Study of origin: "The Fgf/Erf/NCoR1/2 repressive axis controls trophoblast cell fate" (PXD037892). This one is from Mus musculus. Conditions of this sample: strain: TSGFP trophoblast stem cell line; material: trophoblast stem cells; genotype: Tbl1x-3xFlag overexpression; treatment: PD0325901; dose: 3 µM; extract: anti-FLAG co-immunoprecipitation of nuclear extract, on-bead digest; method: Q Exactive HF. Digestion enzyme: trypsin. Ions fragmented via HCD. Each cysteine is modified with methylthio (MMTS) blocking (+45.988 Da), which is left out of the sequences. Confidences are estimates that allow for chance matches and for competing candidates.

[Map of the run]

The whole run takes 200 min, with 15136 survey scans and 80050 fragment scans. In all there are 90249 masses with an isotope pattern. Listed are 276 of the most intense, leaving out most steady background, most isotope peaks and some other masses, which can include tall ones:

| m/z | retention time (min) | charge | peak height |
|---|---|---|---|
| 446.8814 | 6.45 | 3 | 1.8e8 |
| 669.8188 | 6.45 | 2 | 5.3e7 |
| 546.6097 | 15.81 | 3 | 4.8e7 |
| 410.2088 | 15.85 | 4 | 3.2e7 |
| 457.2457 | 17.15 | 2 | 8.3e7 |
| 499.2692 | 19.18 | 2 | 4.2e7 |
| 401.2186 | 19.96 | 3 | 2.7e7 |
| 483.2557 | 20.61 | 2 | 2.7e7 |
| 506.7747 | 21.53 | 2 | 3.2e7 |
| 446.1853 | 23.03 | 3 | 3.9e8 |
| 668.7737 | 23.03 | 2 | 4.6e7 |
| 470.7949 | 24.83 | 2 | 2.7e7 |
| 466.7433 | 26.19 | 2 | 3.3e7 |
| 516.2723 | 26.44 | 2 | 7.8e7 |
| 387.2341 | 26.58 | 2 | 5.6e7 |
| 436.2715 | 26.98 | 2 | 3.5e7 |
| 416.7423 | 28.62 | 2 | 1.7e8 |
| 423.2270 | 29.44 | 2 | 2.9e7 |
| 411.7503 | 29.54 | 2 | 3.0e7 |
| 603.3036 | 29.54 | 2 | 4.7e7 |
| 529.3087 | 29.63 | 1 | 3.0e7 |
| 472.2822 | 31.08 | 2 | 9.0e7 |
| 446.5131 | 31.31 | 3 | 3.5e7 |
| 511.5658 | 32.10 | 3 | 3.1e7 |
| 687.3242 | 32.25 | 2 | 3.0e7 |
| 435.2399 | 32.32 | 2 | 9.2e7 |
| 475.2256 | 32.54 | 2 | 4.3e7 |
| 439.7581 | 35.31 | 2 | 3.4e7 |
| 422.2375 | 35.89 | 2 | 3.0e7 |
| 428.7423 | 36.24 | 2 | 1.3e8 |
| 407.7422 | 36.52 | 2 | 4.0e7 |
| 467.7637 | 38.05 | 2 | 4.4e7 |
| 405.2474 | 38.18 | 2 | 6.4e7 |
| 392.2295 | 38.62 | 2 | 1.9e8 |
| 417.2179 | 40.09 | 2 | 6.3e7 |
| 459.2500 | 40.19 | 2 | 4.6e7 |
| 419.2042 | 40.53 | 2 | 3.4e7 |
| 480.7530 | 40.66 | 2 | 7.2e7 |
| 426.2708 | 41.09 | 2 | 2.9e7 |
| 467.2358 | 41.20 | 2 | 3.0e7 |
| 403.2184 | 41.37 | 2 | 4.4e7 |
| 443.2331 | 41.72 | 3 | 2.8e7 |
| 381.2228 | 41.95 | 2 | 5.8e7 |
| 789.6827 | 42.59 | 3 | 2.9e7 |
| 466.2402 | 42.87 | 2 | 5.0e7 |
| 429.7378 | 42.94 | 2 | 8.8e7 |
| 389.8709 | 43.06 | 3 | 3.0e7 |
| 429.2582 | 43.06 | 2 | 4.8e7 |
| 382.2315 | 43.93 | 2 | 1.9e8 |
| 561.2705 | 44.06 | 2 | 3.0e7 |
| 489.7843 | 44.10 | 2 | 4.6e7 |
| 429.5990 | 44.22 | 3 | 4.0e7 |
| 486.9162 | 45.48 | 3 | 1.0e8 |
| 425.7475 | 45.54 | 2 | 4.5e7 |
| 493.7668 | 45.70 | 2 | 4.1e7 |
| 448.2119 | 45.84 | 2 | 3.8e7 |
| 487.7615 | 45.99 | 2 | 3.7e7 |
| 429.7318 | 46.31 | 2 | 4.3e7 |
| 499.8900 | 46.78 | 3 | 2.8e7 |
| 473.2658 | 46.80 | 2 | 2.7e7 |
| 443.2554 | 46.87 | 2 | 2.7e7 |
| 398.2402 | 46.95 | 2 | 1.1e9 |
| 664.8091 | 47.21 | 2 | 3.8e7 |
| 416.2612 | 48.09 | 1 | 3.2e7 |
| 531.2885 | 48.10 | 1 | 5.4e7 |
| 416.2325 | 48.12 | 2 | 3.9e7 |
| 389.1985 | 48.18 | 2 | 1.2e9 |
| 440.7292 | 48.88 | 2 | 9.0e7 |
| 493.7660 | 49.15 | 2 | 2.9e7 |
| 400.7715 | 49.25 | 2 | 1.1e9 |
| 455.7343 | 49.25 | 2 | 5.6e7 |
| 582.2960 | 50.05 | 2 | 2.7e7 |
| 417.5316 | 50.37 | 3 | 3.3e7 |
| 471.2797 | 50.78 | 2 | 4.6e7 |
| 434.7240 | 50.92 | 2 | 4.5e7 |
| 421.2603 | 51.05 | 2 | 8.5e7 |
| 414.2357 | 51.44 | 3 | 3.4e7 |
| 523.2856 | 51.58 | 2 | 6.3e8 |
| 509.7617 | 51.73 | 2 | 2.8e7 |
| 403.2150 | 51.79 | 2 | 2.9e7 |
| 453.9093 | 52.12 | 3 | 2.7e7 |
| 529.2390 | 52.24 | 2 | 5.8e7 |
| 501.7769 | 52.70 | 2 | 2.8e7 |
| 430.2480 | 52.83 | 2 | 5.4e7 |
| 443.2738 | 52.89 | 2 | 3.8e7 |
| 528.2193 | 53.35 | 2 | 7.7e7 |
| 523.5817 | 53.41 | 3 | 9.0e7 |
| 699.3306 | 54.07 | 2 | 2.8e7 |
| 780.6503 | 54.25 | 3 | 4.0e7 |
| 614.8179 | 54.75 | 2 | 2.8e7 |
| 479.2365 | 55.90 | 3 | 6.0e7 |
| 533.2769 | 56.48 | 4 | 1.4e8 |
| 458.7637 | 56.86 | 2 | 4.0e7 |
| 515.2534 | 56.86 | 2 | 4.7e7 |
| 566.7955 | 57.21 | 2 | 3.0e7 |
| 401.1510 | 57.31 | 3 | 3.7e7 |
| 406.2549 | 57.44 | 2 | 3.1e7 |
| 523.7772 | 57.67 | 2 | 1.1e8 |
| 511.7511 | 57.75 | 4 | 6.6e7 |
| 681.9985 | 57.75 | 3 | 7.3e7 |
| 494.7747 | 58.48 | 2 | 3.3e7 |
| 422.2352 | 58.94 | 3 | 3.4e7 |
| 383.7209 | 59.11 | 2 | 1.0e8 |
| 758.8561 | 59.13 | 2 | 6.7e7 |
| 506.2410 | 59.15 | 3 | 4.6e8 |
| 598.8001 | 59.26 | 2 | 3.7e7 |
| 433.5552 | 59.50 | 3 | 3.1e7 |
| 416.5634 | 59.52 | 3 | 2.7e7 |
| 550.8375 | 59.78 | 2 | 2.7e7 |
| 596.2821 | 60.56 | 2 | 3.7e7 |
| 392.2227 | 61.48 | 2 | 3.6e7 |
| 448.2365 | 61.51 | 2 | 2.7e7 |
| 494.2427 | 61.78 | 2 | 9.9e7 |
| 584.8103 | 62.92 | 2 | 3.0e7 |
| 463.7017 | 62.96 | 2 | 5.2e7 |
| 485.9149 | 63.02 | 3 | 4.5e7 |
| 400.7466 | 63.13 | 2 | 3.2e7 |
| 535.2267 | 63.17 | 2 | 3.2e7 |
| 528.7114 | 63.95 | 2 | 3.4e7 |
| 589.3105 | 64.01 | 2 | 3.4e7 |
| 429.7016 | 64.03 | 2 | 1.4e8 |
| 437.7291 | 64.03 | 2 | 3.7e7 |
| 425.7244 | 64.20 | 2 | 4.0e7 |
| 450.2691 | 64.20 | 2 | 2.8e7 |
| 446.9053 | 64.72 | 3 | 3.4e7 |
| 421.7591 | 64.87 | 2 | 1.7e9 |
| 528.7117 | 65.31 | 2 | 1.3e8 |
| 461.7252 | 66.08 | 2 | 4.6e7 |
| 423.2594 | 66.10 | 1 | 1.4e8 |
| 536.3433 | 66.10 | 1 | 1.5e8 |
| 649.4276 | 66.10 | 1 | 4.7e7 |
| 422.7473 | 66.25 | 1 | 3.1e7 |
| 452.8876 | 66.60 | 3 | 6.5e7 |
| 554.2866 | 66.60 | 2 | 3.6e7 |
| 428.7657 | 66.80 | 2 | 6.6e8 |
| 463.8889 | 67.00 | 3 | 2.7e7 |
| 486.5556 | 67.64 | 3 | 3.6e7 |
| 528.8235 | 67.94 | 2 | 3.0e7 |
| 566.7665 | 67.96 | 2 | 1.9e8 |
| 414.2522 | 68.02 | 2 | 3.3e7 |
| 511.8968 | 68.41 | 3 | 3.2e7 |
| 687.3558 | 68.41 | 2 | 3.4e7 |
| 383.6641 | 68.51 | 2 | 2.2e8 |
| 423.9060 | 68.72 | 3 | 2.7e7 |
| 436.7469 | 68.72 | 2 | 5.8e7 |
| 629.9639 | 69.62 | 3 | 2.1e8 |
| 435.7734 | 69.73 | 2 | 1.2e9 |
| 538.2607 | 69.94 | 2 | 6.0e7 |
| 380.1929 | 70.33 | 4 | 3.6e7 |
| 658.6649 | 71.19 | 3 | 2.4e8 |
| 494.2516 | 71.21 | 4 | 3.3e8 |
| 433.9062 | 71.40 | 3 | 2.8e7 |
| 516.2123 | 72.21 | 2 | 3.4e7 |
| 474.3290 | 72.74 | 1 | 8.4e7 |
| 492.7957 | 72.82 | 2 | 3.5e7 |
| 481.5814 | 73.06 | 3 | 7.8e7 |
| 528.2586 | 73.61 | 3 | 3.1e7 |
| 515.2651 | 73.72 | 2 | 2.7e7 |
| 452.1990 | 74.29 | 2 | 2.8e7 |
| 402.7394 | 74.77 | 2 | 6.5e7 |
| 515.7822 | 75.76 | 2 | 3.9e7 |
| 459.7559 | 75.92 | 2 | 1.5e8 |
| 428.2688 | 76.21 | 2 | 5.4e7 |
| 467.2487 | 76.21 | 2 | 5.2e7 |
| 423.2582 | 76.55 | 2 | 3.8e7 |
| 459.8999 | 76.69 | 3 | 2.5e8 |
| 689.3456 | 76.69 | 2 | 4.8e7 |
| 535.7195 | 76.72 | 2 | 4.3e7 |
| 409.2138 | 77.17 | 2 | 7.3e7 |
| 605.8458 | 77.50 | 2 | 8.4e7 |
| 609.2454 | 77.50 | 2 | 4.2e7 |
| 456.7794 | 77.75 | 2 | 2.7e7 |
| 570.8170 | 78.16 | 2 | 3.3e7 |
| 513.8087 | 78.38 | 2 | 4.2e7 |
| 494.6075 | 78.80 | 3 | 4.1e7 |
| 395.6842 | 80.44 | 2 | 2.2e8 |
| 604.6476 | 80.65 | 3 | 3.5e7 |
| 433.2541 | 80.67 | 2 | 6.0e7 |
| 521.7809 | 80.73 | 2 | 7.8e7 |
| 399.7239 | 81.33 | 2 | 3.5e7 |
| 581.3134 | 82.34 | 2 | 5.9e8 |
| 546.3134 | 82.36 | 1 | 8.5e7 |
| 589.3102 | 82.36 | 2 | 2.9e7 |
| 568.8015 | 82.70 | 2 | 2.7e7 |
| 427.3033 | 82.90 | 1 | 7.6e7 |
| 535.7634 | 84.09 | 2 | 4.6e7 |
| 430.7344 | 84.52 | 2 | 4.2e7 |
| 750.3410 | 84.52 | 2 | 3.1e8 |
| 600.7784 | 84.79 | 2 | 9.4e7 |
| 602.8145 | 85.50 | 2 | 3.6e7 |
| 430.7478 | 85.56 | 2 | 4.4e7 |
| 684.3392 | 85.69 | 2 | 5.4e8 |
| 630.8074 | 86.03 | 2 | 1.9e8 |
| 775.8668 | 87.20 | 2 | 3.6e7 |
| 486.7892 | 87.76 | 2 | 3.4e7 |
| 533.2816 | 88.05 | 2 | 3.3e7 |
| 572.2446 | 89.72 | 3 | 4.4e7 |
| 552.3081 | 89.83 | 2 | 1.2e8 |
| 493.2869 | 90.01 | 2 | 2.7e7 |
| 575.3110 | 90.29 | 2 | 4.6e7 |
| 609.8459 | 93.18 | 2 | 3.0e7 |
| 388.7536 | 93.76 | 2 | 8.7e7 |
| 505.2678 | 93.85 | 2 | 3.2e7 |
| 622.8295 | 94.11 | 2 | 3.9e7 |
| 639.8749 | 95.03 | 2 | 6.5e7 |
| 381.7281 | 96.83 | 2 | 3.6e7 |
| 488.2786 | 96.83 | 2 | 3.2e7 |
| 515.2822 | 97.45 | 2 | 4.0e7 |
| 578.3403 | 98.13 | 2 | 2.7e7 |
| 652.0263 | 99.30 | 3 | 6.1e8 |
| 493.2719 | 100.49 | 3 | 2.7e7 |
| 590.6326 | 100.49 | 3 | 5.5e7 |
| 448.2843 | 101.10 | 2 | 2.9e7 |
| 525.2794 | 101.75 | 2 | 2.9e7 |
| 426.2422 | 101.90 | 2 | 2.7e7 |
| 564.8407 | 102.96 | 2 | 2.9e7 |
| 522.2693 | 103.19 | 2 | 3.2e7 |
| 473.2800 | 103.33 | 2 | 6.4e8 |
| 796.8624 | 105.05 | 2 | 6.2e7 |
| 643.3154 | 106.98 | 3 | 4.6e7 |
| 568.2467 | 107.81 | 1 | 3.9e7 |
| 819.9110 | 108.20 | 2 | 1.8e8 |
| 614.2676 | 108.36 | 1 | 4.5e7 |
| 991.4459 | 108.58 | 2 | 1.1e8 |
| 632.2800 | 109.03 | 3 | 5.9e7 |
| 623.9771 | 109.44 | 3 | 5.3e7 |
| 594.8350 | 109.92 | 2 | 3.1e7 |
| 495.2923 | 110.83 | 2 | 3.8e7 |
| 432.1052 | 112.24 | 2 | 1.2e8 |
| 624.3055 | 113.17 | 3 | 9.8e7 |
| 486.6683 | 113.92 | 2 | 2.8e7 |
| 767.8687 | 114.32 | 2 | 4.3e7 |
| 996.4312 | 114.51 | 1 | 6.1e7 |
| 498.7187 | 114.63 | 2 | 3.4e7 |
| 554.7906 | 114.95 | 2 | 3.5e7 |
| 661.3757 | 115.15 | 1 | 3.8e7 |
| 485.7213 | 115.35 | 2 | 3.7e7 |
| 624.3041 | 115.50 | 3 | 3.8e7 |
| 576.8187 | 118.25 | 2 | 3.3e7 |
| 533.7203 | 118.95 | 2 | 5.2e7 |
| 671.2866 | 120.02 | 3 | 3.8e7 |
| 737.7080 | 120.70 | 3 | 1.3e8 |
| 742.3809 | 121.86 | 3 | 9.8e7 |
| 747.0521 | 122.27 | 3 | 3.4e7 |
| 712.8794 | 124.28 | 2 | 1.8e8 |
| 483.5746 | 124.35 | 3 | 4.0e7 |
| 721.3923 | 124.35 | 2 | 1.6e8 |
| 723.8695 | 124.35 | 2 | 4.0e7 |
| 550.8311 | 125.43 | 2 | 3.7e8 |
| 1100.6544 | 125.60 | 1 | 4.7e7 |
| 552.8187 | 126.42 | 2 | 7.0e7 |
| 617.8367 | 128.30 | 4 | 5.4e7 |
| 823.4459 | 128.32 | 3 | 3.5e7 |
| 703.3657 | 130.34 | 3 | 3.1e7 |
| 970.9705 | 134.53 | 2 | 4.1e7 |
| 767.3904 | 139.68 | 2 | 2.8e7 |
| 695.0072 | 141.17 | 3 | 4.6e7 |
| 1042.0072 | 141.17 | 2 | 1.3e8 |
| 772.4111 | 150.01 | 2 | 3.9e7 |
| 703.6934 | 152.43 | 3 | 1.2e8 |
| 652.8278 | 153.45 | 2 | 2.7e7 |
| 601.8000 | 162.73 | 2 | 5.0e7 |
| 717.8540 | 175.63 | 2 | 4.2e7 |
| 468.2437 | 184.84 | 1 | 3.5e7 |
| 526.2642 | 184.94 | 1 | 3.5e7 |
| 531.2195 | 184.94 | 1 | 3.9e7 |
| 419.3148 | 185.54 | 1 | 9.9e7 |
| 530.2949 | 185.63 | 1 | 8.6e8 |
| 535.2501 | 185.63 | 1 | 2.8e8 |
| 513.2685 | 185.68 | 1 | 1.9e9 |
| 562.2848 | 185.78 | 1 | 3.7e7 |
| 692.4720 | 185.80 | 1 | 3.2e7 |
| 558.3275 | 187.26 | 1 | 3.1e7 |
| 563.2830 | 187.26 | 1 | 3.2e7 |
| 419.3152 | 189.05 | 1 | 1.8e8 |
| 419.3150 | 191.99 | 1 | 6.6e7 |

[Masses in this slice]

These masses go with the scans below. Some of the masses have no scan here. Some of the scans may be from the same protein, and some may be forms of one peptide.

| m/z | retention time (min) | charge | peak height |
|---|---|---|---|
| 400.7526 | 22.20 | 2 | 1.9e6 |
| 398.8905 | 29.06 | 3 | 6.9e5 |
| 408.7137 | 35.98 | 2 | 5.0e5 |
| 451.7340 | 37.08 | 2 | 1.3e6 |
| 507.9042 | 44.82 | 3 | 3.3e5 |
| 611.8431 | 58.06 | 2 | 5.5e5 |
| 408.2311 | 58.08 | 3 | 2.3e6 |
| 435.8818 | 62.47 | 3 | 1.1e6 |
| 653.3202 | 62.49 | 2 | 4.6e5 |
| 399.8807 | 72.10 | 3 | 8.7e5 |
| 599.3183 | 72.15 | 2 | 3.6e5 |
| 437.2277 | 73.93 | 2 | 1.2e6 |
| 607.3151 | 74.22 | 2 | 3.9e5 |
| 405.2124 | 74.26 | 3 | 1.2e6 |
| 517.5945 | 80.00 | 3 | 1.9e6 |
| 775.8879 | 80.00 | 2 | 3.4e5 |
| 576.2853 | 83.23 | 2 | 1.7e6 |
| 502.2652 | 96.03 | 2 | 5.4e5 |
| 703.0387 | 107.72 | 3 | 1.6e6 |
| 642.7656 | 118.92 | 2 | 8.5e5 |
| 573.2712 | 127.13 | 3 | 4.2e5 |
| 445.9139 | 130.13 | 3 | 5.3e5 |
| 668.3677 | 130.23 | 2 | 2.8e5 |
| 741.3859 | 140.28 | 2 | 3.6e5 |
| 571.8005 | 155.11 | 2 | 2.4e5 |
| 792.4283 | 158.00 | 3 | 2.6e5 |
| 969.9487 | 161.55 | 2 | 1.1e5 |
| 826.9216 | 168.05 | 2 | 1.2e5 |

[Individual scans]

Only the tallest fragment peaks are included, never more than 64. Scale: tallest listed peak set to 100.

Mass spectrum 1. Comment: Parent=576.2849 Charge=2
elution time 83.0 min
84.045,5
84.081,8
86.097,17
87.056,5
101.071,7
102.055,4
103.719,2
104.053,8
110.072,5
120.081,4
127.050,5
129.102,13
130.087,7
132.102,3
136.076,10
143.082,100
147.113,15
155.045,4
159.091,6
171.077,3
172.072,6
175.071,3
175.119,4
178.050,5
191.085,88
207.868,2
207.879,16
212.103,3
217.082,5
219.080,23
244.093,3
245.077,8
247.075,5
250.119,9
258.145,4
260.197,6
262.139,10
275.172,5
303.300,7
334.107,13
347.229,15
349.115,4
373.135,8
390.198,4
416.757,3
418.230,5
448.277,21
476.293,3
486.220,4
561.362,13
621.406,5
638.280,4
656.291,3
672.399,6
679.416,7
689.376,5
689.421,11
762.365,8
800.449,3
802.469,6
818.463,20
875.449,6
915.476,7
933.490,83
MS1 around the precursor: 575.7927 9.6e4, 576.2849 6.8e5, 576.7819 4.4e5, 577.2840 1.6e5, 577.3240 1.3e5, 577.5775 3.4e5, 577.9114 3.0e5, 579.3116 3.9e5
Proposed peptide: SMDEQLTSLK
Probability correct: 0.99
Other contenders: -
Fragment annotation: imm(E-H2O) at 84.045 | imm(K-NH3) at 84.081 | imm(L/I) at 86.097 | imm(Q) at 101.071 | imm(E) at 102.055 | imm(M) at 104.053 | y1-H2O at 129.102 | y1-NH3 at 130.087 | y1 at 147.113 | a2 at 191.085 | int DE-CO at 217.082 | b2 at 219.080 | int DE at 245.077 | int MD at 247.075 | y2 at 260.197 | b3 at 334.107 | y3 at 347.229 | int DEQ at 373.135 | y4 at 448.277 | int DEQL at 486.220 | y5 at 561.362 | y6-NH3 at 672.399 | y6 at 689.421 | y7-H2O at 800.449 | y7 at 818.463 | y8-H2O at 915.476 | y8 at 933.490

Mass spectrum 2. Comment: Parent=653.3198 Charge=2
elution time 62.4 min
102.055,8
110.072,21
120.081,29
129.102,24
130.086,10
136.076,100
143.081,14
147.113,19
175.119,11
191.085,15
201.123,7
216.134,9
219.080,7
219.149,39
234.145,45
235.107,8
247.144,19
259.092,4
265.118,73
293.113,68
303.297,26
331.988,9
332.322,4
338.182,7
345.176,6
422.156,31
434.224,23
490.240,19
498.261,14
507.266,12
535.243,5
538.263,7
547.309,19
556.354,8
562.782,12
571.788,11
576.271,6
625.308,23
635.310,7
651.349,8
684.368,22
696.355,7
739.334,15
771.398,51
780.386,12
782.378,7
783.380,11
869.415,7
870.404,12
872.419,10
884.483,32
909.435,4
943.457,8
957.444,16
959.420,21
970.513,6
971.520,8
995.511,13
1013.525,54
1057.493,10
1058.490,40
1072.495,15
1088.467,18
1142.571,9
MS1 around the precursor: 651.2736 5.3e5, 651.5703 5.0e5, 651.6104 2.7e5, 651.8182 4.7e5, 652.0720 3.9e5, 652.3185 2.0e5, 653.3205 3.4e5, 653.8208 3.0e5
Proposed peptide: YEELSHLAESK
Probability correct: 0.99
Other contenders: -
Fragment annotation: imm(E) at 102.055 | imm(H) at 110.072 | y1-H2O at 129.102 | y1-NH3 at 130.086 | imm(Y) at 136.076 | y1 at 147.113 | int LS at 201.123 | y2-H2O at 216.134 | y2 at 234.145 | int EE at 259.092 | a2 at 265.118 | b2 at 293.113 | int LSH at 338.182 | y3-H2O at 345.176 | b3 at 422.156 | y4 at 434.224 | y9-H2O²⁺ at 498.261 | y9²⁺ at 507.266 | b4 at 535.243 | y5 at 547.309 | y10-H2O²⁺ at 562.782 | y10²⁺ at 571.788 | y6 at 684.368 | y7 at 771.398 | b7 at 872.419 | y8 at 884.483 | b8 at 943.457 | y9-H2O at 995.511 | y9 at 1013.525 | b9 at 1072.495 | y10 at 1142.571

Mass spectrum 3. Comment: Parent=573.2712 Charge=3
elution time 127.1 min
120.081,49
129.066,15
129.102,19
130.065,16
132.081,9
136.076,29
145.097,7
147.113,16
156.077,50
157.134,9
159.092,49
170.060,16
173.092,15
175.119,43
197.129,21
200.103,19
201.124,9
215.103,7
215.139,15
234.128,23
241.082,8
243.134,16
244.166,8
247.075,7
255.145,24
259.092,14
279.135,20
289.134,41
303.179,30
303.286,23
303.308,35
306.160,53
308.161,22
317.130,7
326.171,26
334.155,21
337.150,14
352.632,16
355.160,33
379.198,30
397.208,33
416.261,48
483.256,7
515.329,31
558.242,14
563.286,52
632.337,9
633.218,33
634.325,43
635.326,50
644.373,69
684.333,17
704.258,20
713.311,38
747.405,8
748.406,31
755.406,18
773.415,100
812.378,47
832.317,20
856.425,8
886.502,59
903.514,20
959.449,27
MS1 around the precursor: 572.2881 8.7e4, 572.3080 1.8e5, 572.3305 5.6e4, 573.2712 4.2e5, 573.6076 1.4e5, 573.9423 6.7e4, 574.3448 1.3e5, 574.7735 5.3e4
Proposed peptide: MDEEQAQIEEVLQR
Probability correct: 0.99
Other contenders: -
Fragment annotation: y1 at 175.119 | b2 at 247.075 | y2 at 303.179 | y3 at 416.261 | y4 at 515.329 | b5 at 633.218 | y5 at 644.373 | b6 at 704.258 | y6-H2O at 755.406 | y6 at 773.415 | b7 at 832.317 | y7 at 886.502

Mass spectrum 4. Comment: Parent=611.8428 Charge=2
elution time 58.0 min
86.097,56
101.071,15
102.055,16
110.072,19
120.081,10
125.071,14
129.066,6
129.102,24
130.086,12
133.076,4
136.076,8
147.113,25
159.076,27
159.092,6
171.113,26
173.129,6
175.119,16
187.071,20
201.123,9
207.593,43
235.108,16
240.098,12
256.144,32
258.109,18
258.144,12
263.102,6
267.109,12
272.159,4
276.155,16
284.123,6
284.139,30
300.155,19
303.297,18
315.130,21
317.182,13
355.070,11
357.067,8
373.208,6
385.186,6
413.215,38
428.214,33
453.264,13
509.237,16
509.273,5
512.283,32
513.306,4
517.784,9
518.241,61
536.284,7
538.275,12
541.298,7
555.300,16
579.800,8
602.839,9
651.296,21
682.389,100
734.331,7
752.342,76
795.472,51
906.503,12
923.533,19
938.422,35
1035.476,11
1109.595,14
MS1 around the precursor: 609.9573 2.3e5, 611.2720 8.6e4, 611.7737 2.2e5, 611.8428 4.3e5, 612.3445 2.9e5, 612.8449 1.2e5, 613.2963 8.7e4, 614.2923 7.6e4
Proposed peptide: LGEQIAVVHEK
Probability correct: 0.99
Other contenders: -
Fragment annotation: imm(L/I) at 86.097 | imm(Q) at 101.071 | imm(E) at 102.055 | imm(H) at 110.072 | y1-H2O at 129.102 | y1-NH3 at 130.086 | y1 at 147.113 | int GE-CO at 159.076 | b2 at 171.113 | int GE at 187.071 | int EQ-H2O at 240.098 | int EQ at 258.109 | y2-H2O at 258.144 | int HE at 267.109 | a3 at 272.159 | y2 at 276.155 | b3 at 300.155 | int GEQ at 315.130 | y3 at 413.215 | b4 at 428.214 | y8-H2O²⁺ at 453.264 | y4 at 512.283 | a5 at 513.306 | y9-H2O²⁺ at 517.784 | b5 at 541.298 | y10²⁺ at 555.300 | precursor-H2O²⁺ at 602.839 | y6 at 682.389 | y7 at 795.472 | y8-NH3 at 906.503 | y8 at 923.533 | y10 at 1109.595

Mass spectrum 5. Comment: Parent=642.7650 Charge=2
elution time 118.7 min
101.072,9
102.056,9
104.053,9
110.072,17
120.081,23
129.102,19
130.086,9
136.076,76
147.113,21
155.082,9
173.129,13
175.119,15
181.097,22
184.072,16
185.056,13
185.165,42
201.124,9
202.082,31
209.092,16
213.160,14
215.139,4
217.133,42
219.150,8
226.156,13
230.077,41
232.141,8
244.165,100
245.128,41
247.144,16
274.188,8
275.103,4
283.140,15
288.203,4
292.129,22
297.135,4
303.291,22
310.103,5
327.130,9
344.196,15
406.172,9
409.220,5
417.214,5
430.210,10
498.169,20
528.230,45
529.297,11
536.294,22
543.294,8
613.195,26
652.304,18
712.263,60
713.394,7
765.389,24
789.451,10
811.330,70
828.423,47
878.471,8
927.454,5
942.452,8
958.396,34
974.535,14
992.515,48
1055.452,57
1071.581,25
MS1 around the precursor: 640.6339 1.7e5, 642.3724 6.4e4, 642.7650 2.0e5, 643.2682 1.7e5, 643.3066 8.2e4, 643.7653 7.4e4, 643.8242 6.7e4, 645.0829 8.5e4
Proposed peptide: NDPFVVDCSDK
Probability correct: 0.99
Other contenders: -
Fragment annotation: imm(F) at 120.081 | y1-H2O at 129.102 | y1-NH3 at 130.086 | y1 at 147.113 | a2 at 202.082 | b2 at 230.077 | b3-NH3 at 310.103 | b3 at 327.130 | int PFV at 344.196 | y7²⁺ at 406.172 | y4 at 498.169 | y9²⁺ at 528.230 | y5 at 613.195 | y6 at 712.263 | y7 at 811.330 | y8 at 958.396 | y9 at 1055.452

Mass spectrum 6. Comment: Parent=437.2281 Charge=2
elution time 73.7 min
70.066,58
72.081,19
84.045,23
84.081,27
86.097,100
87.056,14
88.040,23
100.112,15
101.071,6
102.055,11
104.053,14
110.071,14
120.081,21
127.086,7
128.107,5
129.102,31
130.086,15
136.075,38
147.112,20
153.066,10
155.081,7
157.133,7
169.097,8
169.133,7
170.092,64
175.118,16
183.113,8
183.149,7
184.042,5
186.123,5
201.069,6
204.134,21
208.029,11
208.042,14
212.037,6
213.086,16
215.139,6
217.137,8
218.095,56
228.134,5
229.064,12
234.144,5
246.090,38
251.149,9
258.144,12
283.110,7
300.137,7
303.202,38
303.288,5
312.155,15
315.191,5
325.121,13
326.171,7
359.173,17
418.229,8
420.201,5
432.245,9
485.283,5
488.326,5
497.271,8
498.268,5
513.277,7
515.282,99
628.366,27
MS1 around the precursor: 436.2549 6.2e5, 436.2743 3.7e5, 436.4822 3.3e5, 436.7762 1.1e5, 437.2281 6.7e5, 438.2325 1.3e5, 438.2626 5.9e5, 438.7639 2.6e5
Proposed peptide: NMLPDVGK
Probability correct: 0.99
Other contenders: -
Fragment annotation: imm(P) at 70.066 | imm(V) at 72.081 | imm(K-NH3) at 84.081 | imm(L/I) at 86.097 | a1 at 87.056 | imm(D) at 88.040 | imm(M) at 104.053 | y1-H2O at 129.102 | y1-NH3 at 130.086 | y1 at 147.112 | y2-H2O at 186.123 | y2 at 204.134 | int PD at 213.086 | a2 at 218.095 | b2-NH3 at 229.064 | b2 at 246.090 | y5²⁺ at 258.144 | y3 at 303.202 | int PDV at 312.155 | int LPD at 326.171 | b3 at 359.173 | y4 at 418.229 | y5-H2O at 497.271 | y5 at 515.282 | y6 at 628.366

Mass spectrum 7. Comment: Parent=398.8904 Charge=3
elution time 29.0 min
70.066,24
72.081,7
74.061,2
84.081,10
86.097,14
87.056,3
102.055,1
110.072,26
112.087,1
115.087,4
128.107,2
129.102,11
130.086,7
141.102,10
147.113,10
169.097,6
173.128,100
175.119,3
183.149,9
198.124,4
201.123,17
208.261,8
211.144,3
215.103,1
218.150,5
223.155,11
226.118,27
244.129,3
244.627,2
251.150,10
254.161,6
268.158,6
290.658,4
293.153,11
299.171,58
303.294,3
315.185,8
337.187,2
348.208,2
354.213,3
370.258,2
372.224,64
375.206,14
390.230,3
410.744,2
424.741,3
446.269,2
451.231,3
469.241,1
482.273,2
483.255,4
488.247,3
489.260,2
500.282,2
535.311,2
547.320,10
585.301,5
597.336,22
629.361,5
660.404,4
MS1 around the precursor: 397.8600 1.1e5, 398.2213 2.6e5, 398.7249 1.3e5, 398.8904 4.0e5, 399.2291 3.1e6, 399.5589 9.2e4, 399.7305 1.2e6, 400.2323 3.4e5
Proposed peptide: RQIHVDVEAK
Probability correct: 0.99
Other contenders: -
Fragment annotation: imm(V) at 72.081 | y1²⁺ at 74.061 | imm(K-NH3) at 84.081 | imm(L/I) at 86.097 | imm(E) at 102.055 | imm(H) at 110.072 | imm(R-NH3) at 112.087 | y1-H2O at 129.102 | y1-NH3 at 130.086 | y1 at 147.113 | y2-NH3 at 201.123 | y2 at 218.150 | b4²⁺ at 268.158 | a3 at 370.258 | b6²⁺ at 375.206 | b7²⁺ at 424.741 | int HVDV at 451.231 | b8²⁺ at 489.260 | b4 at 535.311

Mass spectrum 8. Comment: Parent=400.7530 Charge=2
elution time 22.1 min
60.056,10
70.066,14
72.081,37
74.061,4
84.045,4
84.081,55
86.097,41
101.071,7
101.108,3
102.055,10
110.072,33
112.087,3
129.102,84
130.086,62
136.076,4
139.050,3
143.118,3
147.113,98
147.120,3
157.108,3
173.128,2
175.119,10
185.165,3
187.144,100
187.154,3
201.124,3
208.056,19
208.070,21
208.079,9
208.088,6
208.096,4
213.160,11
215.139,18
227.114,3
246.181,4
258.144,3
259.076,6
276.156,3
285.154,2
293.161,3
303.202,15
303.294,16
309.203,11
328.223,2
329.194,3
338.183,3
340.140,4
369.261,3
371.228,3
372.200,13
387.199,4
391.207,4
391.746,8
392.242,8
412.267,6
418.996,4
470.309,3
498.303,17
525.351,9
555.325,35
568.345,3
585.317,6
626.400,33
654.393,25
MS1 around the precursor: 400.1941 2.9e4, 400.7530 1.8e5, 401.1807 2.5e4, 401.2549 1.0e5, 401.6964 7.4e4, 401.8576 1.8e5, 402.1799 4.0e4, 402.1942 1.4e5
Proposed peptide: RVLEGVK
Probability correct: 0.90
Other contenders: -
Fragment annotation: imm(V) at 72.081 | imm(E-H2O) at 84.045 | imm(K-NH3) at 84.081 | imm(L/I) at 86.097 | imm(K) at 101.108 | imm(E) at 102.055 | imm(R-NH3) at 112.087 | y1-H2O at 129.102 | y1-NH3 at 130.086 | y1 at 147.113 | int VL-CO at 185.165 | int VL at 213.160 | y2 at 246.181 | y3 at 303.202 | b3 at 369.261 | precursor-H2O²⁺ at 391.746 | precursor-NH3²⁺ at 392.242 | a4 at 470.309 | b4 at 498.303 | b5 at 555.325 | a6 at 626.400 | b6 at 654.393

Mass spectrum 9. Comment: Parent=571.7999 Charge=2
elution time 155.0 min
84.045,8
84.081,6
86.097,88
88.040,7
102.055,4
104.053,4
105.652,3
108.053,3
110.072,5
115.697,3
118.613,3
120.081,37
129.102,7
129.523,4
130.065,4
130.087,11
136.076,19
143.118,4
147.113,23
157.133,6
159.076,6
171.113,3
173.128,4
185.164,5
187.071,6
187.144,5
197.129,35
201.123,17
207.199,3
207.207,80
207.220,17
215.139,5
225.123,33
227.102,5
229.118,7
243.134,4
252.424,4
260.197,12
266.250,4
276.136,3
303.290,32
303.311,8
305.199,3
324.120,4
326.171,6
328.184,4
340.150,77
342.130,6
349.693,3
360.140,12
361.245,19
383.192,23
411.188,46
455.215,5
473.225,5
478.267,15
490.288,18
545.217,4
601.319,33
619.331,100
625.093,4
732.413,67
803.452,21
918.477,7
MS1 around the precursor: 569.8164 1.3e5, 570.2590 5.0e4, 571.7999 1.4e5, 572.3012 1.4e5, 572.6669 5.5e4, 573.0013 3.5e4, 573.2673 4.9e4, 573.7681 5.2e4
Proposed peptide: (-17.03)-QLDAIEETIK
Probability correct: 0.99
Other contenders: -
Fragment annotation: a1 at 84.045 | imm(K-NH3) at 84.081 | imm(L/I) at 86.097 | imm(D) at 88.040 | imm(E) at 102.055 | y1-H2O at 129.102 | y1-NH3 at 130.087 | y1 at 147.113 | int DA-CO at 159.076 | int DA at 187.071 | int TI-CO at 187.144 | a2 at 197.129 | int LD-CO at 201.123 | int TI at 215.139 | b2 at 225.123 | int LD at 229.118 | int IE at 243.134 | y2 at 260.197 | b3 at 340.150 | int EET-H2O at 342.130 | int EET at 360.140 | y3 at 361.245 | a4 at 383.192 | b4 at 411.188 | int IEET at 473.225 | y4 at 490.288 | y5-H2O at 601.319 | y5 at 619.331 | y6 at 732.413 | y7 at 803.452 | y8 at 918.477

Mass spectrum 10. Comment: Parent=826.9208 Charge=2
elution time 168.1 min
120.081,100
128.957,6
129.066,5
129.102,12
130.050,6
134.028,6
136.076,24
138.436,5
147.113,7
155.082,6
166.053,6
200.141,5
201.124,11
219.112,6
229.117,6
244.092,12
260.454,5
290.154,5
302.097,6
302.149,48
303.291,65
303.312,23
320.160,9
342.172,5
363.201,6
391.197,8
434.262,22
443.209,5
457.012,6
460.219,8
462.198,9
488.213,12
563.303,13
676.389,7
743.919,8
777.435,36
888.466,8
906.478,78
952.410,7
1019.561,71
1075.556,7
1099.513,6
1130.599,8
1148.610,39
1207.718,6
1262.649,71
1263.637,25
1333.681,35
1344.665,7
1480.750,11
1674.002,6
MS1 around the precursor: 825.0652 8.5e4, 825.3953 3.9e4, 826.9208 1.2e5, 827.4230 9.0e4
Proposed peptide: ATFANEIETIESSLK
Probability correct: 0.99
Other contenders: -
Fragment annotation: imm(F) at 120.081 | y1-H2O at 129.102 | y1 at 147.113 | b2-H2O at 155.082 | int SL at 201.124 | int FA at 219.112 | int NE at 244.092 | b3-H2O at 302.149 | b3 at 320.160 | a4 at 363.201 | b4 at 391.197 | y4 at 434.262 | int FANE at 462.198 | b5-NH3 at 488.213 | y5 at 563.303 | y6 at 676.389 | y7 at 777.435 | y8-H2O at 888.466 | y8 at 906.478 | y9 at 1019.561 | y10-H2O at 1130.599 | y10 at 1148.610 | y11 at 1262.649 | y12 at 1333.681 | y13 at 1480.750

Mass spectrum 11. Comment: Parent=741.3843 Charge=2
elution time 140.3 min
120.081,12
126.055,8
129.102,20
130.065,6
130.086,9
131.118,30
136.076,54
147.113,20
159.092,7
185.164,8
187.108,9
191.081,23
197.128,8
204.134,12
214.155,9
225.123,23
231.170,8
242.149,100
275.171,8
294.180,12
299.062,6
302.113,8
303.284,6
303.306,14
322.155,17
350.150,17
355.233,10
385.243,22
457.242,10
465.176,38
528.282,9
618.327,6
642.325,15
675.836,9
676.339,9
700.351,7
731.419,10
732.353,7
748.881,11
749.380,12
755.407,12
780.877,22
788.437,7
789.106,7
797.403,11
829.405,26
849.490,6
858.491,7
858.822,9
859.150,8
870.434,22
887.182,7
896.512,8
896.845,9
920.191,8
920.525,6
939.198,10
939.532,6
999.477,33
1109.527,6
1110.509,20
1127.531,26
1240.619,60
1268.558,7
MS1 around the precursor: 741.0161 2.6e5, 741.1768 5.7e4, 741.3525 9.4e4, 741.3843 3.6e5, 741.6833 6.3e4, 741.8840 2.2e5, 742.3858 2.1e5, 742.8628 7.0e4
Proposed peptide: IQLQEDINAYFK
Probability correct: 0.99
Other contenders: -
Fragment annotation: imm(F) at 120.081 | y1-H2O at 129.102 | y1-NH3 at 130.086 | imm(Y) at 136.076 | y1 at 147.113 | a2 at 214.155 | b2-NH3 at 225.123 | b2 at 242.149 | y2 at 294.180 | b3 at 355.233 | y3 at 457.242 | y4 at 528.282 | y5 at 642.325 | y11-H2O²⁺ at 675.836 | y11-H2O²⁺+i at 676.339 | y6 at 755.407 | y7 at 870.434 | y8 at 999.477 | y9-H2O at 1109.527 | y9-NH3 at 1110.509 | y9 at 1127.531 | y10 at 1240.619

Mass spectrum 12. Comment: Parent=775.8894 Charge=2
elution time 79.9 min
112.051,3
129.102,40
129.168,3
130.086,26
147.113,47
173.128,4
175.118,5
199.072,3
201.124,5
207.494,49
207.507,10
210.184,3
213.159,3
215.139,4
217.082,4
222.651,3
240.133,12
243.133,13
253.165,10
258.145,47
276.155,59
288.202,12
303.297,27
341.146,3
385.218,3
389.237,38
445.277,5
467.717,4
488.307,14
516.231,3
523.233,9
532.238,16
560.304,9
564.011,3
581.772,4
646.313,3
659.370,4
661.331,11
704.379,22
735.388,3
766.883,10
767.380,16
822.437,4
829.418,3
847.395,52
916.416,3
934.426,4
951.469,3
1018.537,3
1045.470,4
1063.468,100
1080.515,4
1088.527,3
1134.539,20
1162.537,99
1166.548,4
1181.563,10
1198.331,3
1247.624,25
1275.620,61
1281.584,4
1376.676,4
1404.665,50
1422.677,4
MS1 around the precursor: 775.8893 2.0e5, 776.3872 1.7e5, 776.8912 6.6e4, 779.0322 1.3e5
Proposed peptide: LRDFEADSEVIEK
Probability correct: 0.99
Other contenders: -
Fragment annotation: y1-H2O at 129.102 | y1-NH3 at 130.086 | y1 at 147.113 | int SE-H2O at 199.072 | int VI at 213.159 | int IE-CO at 215.139 | int SE at 217.082 | int IE at 243.133 | b2-NH3 at 253.165 | y2-H2O at 258.145 | y2 at 276.155 | b3 at 385.218 | y3 at 389.237 | b8²⁺ at 467.717 | y4 at 488.307 | b9-H2O²⁺ at 523.233 | b9²⁺ at 532.238 | b10²⁺ at 581.772 | b5 at 661.331 | y6 at 704.379 | precursor-H2O²⁺ at 766.883 | precursor-NH3²⁺ at 767.380 | b7 at 847.395 | b8-H2O at 916.416 | b8 at 934.426 | b9 at 1063.468 | a10 at 1134.539 | b10 at 1162.537 | y10 at 1166.548 | a11 at 1247.624 | b11 at 1275.620 | y11 at 1281.584 | a12 at 1376.676 | b12 at 1404.665

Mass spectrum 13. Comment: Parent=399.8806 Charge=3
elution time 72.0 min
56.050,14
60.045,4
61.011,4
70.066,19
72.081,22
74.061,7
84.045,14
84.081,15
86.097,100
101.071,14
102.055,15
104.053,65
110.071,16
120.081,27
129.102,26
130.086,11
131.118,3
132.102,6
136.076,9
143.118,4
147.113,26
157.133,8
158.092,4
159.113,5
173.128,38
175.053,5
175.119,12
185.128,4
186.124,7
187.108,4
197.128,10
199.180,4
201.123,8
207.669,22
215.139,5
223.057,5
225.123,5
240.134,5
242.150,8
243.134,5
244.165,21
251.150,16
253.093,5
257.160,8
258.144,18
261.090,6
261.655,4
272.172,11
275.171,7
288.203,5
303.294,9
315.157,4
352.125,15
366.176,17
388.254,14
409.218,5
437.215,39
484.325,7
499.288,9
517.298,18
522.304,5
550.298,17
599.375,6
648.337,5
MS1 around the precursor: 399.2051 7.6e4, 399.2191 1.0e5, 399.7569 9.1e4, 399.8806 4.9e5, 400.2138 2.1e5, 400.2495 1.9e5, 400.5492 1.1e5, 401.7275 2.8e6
Proposed peptide: LHDALMELQK
Probability correct: 0.99
Other contenders: -
Fragment annotation: y1²⁺ at 74.061 | imm(E-H2O) at 84.045 | imm(K-NH3) at 84.081 | imm(L/I) at 86.097 | imm(Q) at 101.071 | imm(E) at 102.055 | imm(M) at 104.053 | imm(H) at 110.071 | y1-H2O at 129.102 | y1-NH3 at 130.086 | y1 at 147.113 | int AL-CO at 157.133 | int AL at 185.128 | int EL-CO at 215.139 | int EL-H2O at 225.123 | int LQ at 242.150 | int EL at 243.134 | b2 at 251.150 | int HD at 253.093 | y2-H2O at 257.160 | y2-NH3 at 258.144 | int ME at 261.090 | y2 at 275.171 | b3 at 366.176 | y3 at 388.254 | a4 at 409.218 | b4 at 437.215 | y4-H2O at 499.288 | y4 at 517.298 | a5 at 522.304 | b5 at 550.298 | y5 at 648.337

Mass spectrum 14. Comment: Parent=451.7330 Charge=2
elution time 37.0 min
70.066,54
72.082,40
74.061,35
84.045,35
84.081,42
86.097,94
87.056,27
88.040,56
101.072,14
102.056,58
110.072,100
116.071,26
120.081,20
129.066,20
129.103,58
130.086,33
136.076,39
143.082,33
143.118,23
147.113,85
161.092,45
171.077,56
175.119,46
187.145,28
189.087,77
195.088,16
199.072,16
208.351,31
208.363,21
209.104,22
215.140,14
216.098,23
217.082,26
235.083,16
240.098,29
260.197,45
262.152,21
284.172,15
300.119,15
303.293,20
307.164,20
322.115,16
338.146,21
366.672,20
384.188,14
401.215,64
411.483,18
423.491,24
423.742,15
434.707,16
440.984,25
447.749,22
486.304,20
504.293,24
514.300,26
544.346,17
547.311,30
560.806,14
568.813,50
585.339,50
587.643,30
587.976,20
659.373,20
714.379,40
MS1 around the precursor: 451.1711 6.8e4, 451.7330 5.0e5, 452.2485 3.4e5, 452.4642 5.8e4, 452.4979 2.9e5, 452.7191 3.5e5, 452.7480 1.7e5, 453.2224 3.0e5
Proposed peptide: STEALPER
Probability correct: 0.99
Other contenders: -
Fragment annotation: imm(P) at 70.066 | imm(T) at 74.061 | imm(E-H2O) at 84.045 | imm(L/I) at 86.097 | imm(E) at 102.056 | a2 at 161.092 | b2-H2O at 171.077 | y1 at 175.119 | b2 at 189.087 | b3-H2O at 300.119 | y3-NH3 at 384.188 | y3 at 401.215 | y4 at 514.300 | y5 at 585.339 | y6 at 714.379

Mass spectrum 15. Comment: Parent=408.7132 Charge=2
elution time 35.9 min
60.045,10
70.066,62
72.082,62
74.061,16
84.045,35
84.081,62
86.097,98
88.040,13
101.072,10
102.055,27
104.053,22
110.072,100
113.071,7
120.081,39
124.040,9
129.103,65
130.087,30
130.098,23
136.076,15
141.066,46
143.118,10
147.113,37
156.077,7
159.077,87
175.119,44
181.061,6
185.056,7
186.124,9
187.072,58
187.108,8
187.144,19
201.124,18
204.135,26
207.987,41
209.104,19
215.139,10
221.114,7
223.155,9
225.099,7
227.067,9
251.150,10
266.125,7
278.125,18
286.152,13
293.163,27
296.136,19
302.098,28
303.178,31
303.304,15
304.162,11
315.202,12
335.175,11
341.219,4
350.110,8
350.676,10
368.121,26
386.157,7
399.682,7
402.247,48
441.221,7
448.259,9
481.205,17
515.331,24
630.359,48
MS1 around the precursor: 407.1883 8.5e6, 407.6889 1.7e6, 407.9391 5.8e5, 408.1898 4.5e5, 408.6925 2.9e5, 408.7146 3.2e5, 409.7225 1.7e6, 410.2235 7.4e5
Proposed peptide: GEDLVQR
Probability correct: 0.98
Other contenders: -
Fragment annotation: imm(V) at 72.082 | imm(E-H2O) at 84.045 | imm(L/I) at 86.097 | imm(D) at 88.040 | imm(Q) at 101.072 | imm(E) at 102.055 | a2 at 159.077 | y1 at 175.119 | b2 at 187.072 | y2-NH3 at 286.152 | b3 at 302.098 | y2 at 303.178 | int LVQ at 341.219 | y3 at 402.247 | y4 at 515.331 | y5 at 630.359

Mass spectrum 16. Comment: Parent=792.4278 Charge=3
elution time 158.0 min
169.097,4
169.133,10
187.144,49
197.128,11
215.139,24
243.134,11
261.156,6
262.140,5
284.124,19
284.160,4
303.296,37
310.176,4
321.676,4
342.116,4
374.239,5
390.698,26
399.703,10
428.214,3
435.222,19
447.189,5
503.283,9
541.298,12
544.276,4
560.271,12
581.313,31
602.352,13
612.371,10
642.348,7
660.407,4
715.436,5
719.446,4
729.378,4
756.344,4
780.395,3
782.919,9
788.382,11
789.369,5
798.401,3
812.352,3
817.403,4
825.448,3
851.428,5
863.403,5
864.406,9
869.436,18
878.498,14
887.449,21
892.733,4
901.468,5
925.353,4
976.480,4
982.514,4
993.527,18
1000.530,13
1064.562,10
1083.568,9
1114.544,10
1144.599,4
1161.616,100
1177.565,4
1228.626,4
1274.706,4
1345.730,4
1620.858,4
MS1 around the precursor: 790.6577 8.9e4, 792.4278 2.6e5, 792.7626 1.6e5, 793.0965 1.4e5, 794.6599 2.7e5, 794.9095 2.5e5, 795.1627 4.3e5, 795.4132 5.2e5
Proposed peptide: TIPVSSGITSSALPADYLVEINK
Probability correct: 0.99
Other contenders: -
Fragment annotation: int PA at 169.097 | a2 at 187.144 | b2-H2O at 197.128 | b2 at 215.139 | int EI at 243.134 | y2 at 261.156 | int PAD at 284.124 | int PVS at 284.160 | y3 at 374.239 | int PVSSG at 428.214 | int PADY at 447.189 | y4 at 503.283 | int PVSSGI at 541.298 | int PADYL at 560.271 | y10²⁺ at 581.313 | y5 at 602.352 | b7 at 642.348 | y6 at 715.436 | y7 at 878.498 | y8 at 993.527 | y9 at 1064.562 | b12-H2O at 1083.568 | y10-NH3 at 1144.599 | y10 at 1161.616 | y11 at 1274.706 | y12 at 1345.730 | y15 at 1620.858

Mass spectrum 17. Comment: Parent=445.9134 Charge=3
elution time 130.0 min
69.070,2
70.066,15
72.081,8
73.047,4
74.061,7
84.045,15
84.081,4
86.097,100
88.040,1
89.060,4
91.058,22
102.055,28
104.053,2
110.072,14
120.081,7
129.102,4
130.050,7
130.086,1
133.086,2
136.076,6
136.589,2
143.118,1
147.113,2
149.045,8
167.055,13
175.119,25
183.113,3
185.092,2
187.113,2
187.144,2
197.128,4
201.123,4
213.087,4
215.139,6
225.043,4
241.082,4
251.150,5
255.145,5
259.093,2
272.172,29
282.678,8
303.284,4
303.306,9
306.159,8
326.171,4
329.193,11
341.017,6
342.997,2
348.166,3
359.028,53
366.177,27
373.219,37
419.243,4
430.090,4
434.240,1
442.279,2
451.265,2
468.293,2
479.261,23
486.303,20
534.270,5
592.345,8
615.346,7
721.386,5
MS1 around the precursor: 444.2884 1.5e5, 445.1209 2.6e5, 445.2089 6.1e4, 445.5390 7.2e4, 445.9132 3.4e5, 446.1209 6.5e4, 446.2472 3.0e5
Proposed peptide: DLHLLEEITPR
Probability correct: 0.99
Other contenders: -
Fragment annotation: imm(P) at 70.066 | imm(T) at 74.061 | imm(E-H2O) at 84.045 | imm(L/I) at 86.097 | a1 at 88.040 | imm(E) at 102.055 | imm(H) at 110.072 | y2²⁺ at 136.589 | y1 at 175.119 | y3²⁺ at 187.113 | int IT-CO at 187.144 | int IT-H2O at 197.128 | a2 at 201.123 | int IT at 215.139 | int EE-H2O at 241.082 | int LH at 251.150 | y2-NH3 at 255.145 | int EE at 259.093 | y2 at 272.172 | b3-H2O at 348.166 | b3 at 366.177 | y3 at 373.219 | a4 at 451.265 | y4-H2O at 468.293 | b4 at 479.261 | y4 at 486.303 | b5 at 592.345 | y5 at 615.346 | b6 at 721.386

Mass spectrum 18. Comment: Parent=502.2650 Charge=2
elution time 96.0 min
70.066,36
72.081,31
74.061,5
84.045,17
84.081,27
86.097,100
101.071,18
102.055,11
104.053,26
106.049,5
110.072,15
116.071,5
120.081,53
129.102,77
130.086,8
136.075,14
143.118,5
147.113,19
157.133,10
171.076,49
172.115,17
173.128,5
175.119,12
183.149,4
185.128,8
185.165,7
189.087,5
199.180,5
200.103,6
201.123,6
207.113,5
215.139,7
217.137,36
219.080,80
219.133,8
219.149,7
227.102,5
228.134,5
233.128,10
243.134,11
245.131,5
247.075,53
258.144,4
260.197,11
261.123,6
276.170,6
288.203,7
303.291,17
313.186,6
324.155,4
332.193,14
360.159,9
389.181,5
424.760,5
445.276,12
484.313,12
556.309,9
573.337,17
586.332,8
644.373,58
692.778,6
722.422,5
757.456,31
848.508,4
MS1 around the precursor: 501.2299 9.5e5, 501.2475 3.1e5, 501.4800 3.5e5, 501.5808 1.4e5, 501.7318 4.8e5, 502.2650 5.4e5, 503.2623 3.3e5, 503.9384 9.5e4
Proposed peptide: DMLAQLNAK
Probability correct: 0.99
Other contenders: -
Fragment annotation: imm(Q-NH3) at 84.045 | imm(K-NH3) at 84.081 | imm(L/I) at 86.097 | imm(Q) at 101.071 | imm(M) at 104.053 | y1-H2O at 129.102 | y1-NH3 at 130.086 | y1 at 147.113 | int LA-CO at 157.133 | int LA at 185.128 | int AQ at 200.103 | y2-NH3 at 201.123 | int ML-CO at 217.137 | a2 at 219.080 | int LN at 228.134 | int ML at 245.131 | b2 at 247.075 | int LAQ at 313.186 | y3 at 332.193 | b3 at 360.159 | y4 at 445.276 | y5-NH3 at 556.309 | y5 at 573.337 | y6 at 644.373 | y7 at 757.456

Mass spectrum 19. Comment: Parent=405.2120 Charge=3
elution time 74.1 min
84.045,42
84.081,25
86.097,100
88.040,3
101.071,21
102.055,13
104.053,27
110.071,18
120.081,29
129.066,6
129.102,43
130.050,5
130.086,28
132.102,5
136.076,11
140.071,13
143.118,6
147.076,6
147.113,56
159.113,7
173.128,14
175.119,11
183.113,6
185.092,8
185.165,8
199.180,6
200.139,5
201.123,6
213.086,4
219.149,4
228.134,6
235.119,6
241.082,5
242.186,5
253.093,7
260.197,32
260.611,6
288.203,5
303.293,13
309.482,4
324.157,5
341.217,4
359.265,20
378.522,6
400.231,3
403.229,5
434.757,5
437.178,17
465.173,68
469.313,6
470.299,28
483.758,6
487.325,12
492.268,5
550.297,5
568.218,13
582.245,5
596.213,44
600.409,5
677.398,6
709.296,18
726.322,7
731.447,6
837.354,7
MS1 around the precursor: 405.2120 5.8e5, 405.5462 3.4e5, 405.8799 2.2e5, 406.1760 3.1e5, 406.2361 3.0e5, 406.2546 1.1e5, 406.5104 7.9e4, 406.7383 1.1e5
Proposed peptide: ETDHMLQVLK
Probability correct: 0.99
Other contenders: -
Fragment annotation: imm(E-H2O) at 84.045 | imm(K-NH3) at 84.081 | imm(L/I) at 86.097 | imm(D) at 88.040 | imm(Q) at 101.071 | a1 at 102.055 | imm(M) at 104.053 | imm(H) at 110.071 | y1-H2O at 129.102 | y1-NH3 at 130.086 | y1 at 147.113 | int QV-CO at 200.139 | b2-H2O at 213.086 | int QV at 228.134 | y2-H2O at 242.186 | int DH at 253.093 | y2 at 260.197 | int LQV at 341.217 | y3 at 359.265 | y7²⁺ at 434.757 | b4-H2O at 465.173 | y4-H2O at 469.313 | y4-NH3 at 470.299 | y8-NH3²⁺ at 483.758 | y4 at 487.325 | y8²⁺ at 492.268 | b5-H2O at 596.213 | y5 at 600.409 | b6-H2O at 709.296 | y6 at 731.447 | b7-H2O at 837.354

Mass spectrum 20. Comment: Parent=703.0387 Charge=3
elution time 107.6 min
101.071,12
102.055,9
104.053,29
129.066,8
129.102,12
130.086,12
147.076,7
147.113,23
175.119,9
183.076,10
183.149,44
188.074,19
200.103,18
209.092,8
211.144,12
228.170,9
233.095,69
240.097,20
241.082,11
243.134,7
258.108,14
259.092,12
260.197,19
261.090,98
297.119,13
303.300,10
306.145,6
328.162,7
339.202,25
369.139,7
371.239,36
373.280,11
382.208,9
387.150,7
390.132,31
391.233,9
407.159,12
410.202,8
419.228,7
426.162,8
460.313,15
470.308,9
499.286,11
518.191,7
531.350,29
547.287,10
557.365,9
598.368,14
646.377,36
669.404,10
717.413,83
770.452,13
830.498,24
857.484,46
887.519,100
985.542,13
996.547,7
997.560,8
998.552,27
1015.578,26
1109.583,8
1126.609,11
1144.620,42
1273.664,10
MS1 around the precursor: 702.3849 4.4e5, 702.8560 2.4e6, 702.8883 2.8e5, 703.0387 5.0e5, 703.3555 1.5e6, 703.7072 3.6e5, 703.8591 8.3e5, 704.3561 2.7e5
Proposed peptide: AQQLELEEGLSSHQPSLIK
Probability correct: 0.90
Other contenders: -
Fragment annotation: imm(Q) at 101.071 | imm(E) at 102.055 | y1-H2O at 129.102 | y1-NH3 at 130.086 | y1 at 147.113 | b2-NH3 at 183.076 | b2 at 200.103 | y2 at 260.197 | b3 at 328.162 | y3 at 373.280 | y4 at 460.313 | y5 at 557.365 | y9 at 996.547

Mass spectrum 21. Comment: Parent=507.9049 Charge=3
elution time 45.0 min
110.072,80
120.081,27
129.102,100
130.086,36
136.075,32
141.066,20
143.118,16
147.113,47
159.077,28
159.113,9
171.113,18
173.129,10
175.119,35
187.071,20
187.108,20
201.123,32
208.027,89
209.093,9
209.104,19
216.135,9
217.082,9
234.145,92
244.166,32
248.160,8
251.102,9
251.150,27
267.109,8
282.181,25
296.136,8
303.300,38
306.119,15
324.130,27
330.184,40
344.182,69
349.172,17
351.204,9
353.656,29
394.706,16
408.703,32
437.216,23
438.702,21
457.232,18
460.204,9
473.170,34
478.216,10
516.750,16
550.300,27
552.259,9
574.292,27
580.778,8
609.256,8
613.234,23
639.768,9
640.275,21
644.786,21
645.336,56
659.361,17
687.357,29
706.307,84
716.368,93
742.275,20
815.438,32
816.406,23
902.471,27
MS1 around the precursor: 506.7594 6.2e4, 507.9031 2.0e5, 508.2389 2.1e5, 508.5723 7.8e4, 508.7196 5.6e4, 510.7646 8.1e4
Proposed peptide: GEHLLHEPMEDSK
Probability correct: 0.99
Other contenders: -
Fragment annotation: imm(H) at 110.072 | y1-H2O at 129.102 | y1-NH3 at 130.086 | y1 at 147.113 | a2 at 159.077 | b2 at 187.071 | y2-H2O at 216.135 | y2 at 234.145 | int HL at 251.150 | int EH at 267.109 | a3 at 296.136 | b3-H2O at 306.119 | b3 at 324.130 | b6²⁺ at 344.182 | y3 at 349.172 | y6²⁺ at 353.656 | b7²⁺ at 408.703 | b4 at 437.216 | b8²⁺ at 457.232 | y4-H2O at 460.204 | int PMED at 473.170 | y4 at 478.216 | b5 at 550.300 | y5 at 609.256 | b11²⁺ at 644.786 | a6 at 659.361 | b6 at 687.357 | y6 at 706.307 | b7 at 816.406

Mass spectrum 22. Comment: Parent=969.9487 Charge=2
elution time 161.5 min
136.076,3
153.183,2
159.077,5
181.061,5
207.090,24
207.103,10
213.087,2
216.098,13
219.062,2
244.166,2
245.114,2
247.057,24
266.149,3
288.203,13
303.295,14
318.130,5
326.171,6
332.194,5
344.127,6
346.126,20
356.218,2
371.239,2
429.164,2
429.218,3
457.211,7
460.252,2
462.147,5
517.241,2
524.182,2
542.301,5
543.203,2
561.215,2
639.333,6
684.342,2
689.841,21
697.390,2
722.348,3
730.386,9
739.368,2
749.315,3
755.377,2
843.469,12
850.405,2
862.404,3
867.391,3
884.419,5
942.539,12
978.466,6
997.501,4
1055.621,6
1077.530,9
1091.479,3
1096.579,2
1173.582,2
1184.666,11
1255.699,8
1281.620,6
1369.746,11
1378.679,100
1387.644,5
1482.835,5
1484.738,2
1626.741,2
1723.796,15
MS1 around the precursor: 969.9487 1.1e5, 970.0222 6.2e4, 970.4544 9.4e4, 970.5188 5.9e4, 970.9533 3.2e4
Proposed peptide: SQPCVPGFVQQGFDDLR
Probability correct: 0.99
Other contenders: -
Fragment annotation: b2 at 216.098 | int PC-CO at 219.062 | int PC at 247.057 | y2 at 288.203 | int PCV at 346.126 | b4 at 462.147 | b5-H2O at 543.203 | b5 at 561.215 | y12²⁺ at 689.841 | y6 at 722.348 | y13²⁺ at 739.368 | y7 at 850.405 | y15²⁺ at 862.404 | y8 at 978.466 | y9 at 1077.530 | y11 at 1281.620 | y12 at 1378.679 | y14 at 1626.741 | y15 at 1723.796
Probably co-isolated: LPDMLNAEIVLGNVQNAK (2+, m/z 970.02): b3 at 326.171 | y3 at 332.194 | b4 at 457.211 | y4 at 460.252 | b6 at 684.342 | y7 at 730.386 | b7 at 755.377 | y8 at 843.469 | b8 at 884.419 | y9 at 942.539 | b9 at 997.501 | y10 at 1055.621 | y11 at 1184.666 | y12 at 1255.699 | y13 at 1369.746 | y14 at 1482.835

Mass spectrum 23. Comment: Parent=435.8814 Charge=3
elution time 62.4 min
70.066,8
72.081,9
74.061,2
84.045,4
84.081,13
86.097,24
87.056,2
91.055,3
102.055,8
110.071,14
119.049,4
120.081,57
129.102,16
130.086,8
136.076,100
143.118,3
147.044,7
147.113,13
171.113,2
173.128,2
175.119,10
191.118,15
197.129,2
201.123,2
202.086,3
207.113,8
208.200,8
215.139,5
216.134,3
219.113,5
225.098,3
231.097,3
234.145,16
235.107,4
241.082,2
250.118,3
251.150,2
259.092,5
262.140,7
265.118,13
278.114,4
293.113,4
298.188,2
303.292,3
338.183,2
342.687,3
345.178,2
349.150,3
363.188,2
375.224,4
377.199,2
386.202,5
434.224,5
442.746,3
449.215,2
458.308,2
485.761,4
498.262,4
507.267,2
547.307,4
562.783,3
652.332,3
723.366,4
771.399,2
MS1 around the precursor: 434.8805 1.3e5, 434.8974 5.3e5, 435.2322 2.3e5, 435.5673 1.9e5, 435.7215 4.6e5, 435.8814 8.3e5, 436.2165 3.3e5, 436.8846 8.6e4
Same neutral mass as scan 2, in a different charge state and at about the same time. Recurring here: that scan's b2, y1, y2, y4, y5, y7 and y9²⁺.
Proposed peptide: YEELSHLAESK
Probability correct: 0.99
Other contenders: -
Fragment annotation: y1²⁺ at 74.061 | imm(E-H2O) at 84.045 | imm(K-NH3) at 84.081 | imm(L/I) at 86.097 | imm(E) at 102.055 | imm(H) at 110.071 | y1-H2O at 129.102 | y1-NH3 at 130.086 | imm(Y) at 136.076 | y1 at 147.113 | int LS-CO at 173.128 | int LS at 201.123 | y2-H2O at 216.134 | int SH at 225.098 | int EE-CO at 231.097 | y2 at 234.145 | int EE-H2O at 241.082 | int HL at 251.150 | int EE at 259.092 | a2 at 265.118 | b2 at 293.113 | int LSH at 338.183 | y6²⁺ at 342.687 | y3-H2O at 345.178 | y3 at 363.188 | y7-H2O²⁺ at 377.199 | y7²⁺ at 386.202 | y4 at 434.224 | y8²⁺ at 442.746 | y9-H2O²⁺ at 498.262 | y9²⁺ at 507.267 | y5 at 547.307 | y10-H2O²⁺ at 562.783 | y7 at 771.399

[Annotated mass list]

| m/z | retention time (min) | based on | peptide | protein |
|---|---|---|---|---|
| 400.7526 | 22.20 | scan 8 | RVLEGVK | Utrn |
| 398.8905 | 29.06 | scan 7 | RQIHVDVEAK | Utrn |
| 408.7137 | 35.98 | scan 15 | GEDLVQR | Utrn |
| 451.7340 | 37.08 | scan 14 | STEALPER | Utrn |
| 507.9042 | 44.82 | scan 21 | GEHLLHEPMEDSK | Utrn |
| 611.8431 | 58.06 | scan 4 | LGEQIAVVHEK | Utrn |
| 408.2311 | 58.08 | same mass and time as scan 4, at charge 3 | LGEQIAVVHEK | Utrn |
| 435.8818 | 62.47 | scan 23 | YEELSHLAESK | Utrn |
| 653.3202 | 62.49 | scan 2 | YEELSHLAESK | Utrn |
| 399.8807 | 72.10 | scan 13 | LHDALMELQK | Utrn |
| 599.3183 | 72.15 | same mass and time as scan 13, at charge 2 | LHDALMELQK | Utrn |
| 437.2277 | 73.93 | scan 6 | NMLPDVGK | Utrn |
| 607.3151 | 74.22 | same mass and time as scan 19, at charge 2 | ETDHMLQVLK | Utrn |
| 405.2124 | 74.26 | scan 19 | ETDHMLQVLK | Utrn |
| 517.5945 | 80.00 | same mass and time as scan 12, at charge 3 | LRDFEADSEVIEK | Utrn |
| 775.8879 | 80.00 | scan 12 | LRDFEADSEVIEK | Utrn |
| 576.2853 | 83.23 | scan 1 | SMDEQLTSLK | Utrn |
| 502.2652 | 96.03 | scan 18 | DMLAQLNAK | Utrn |
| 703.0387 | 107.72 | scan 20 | AQQLELEEGLSSHQPSLIK | Utrn |
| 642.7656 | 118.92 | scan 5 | NDPFVVDCSDK | Arid1a |
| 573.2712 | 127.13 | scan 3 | MDEEQAQIEEVLQR | Utrn |
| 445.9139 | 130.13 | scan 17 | DLHLLEEITPR | Utrn |
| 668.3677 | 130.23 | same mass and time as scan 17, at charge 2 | DLHLLEEITPR | Utrn |
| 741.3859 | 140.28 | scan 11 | IQLQEDINAYFK | Utrn |
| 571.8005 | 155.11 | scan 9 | (-17.03)-QLDAIEETIK | Utrn |
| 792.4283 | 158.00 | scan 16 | TIPVSSGITSSALPADYLVEINK | Utrn |
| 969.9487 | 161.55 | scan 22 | SQPCVPGFVQQGFDDLR | Utrn |
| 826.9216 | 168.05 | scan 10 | ATFANEIETIESSLK | Utrn |

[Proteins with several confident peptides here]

- Scans 1, 2, 3, 4, 6, 7, 8, 9, 10, 11, 12, 13, 14, 15, 16, 17, 18, 19, 20, 21, 22 and 23: 21 peptides of Utrophin (Utrn, E9Q6R7). These scans cover residues 415-424, 680-689, 794-815, 867-883, 977-984, 1007-1030, 1060-1074, 1258-1265, 1318-1328, 1341-1350, 1449-1455, 1513-1522, 1802-1828, 1856-1878, 1920-1930, 1948-1956, 2016-2034 and 2039-2045 of its 3430 residues.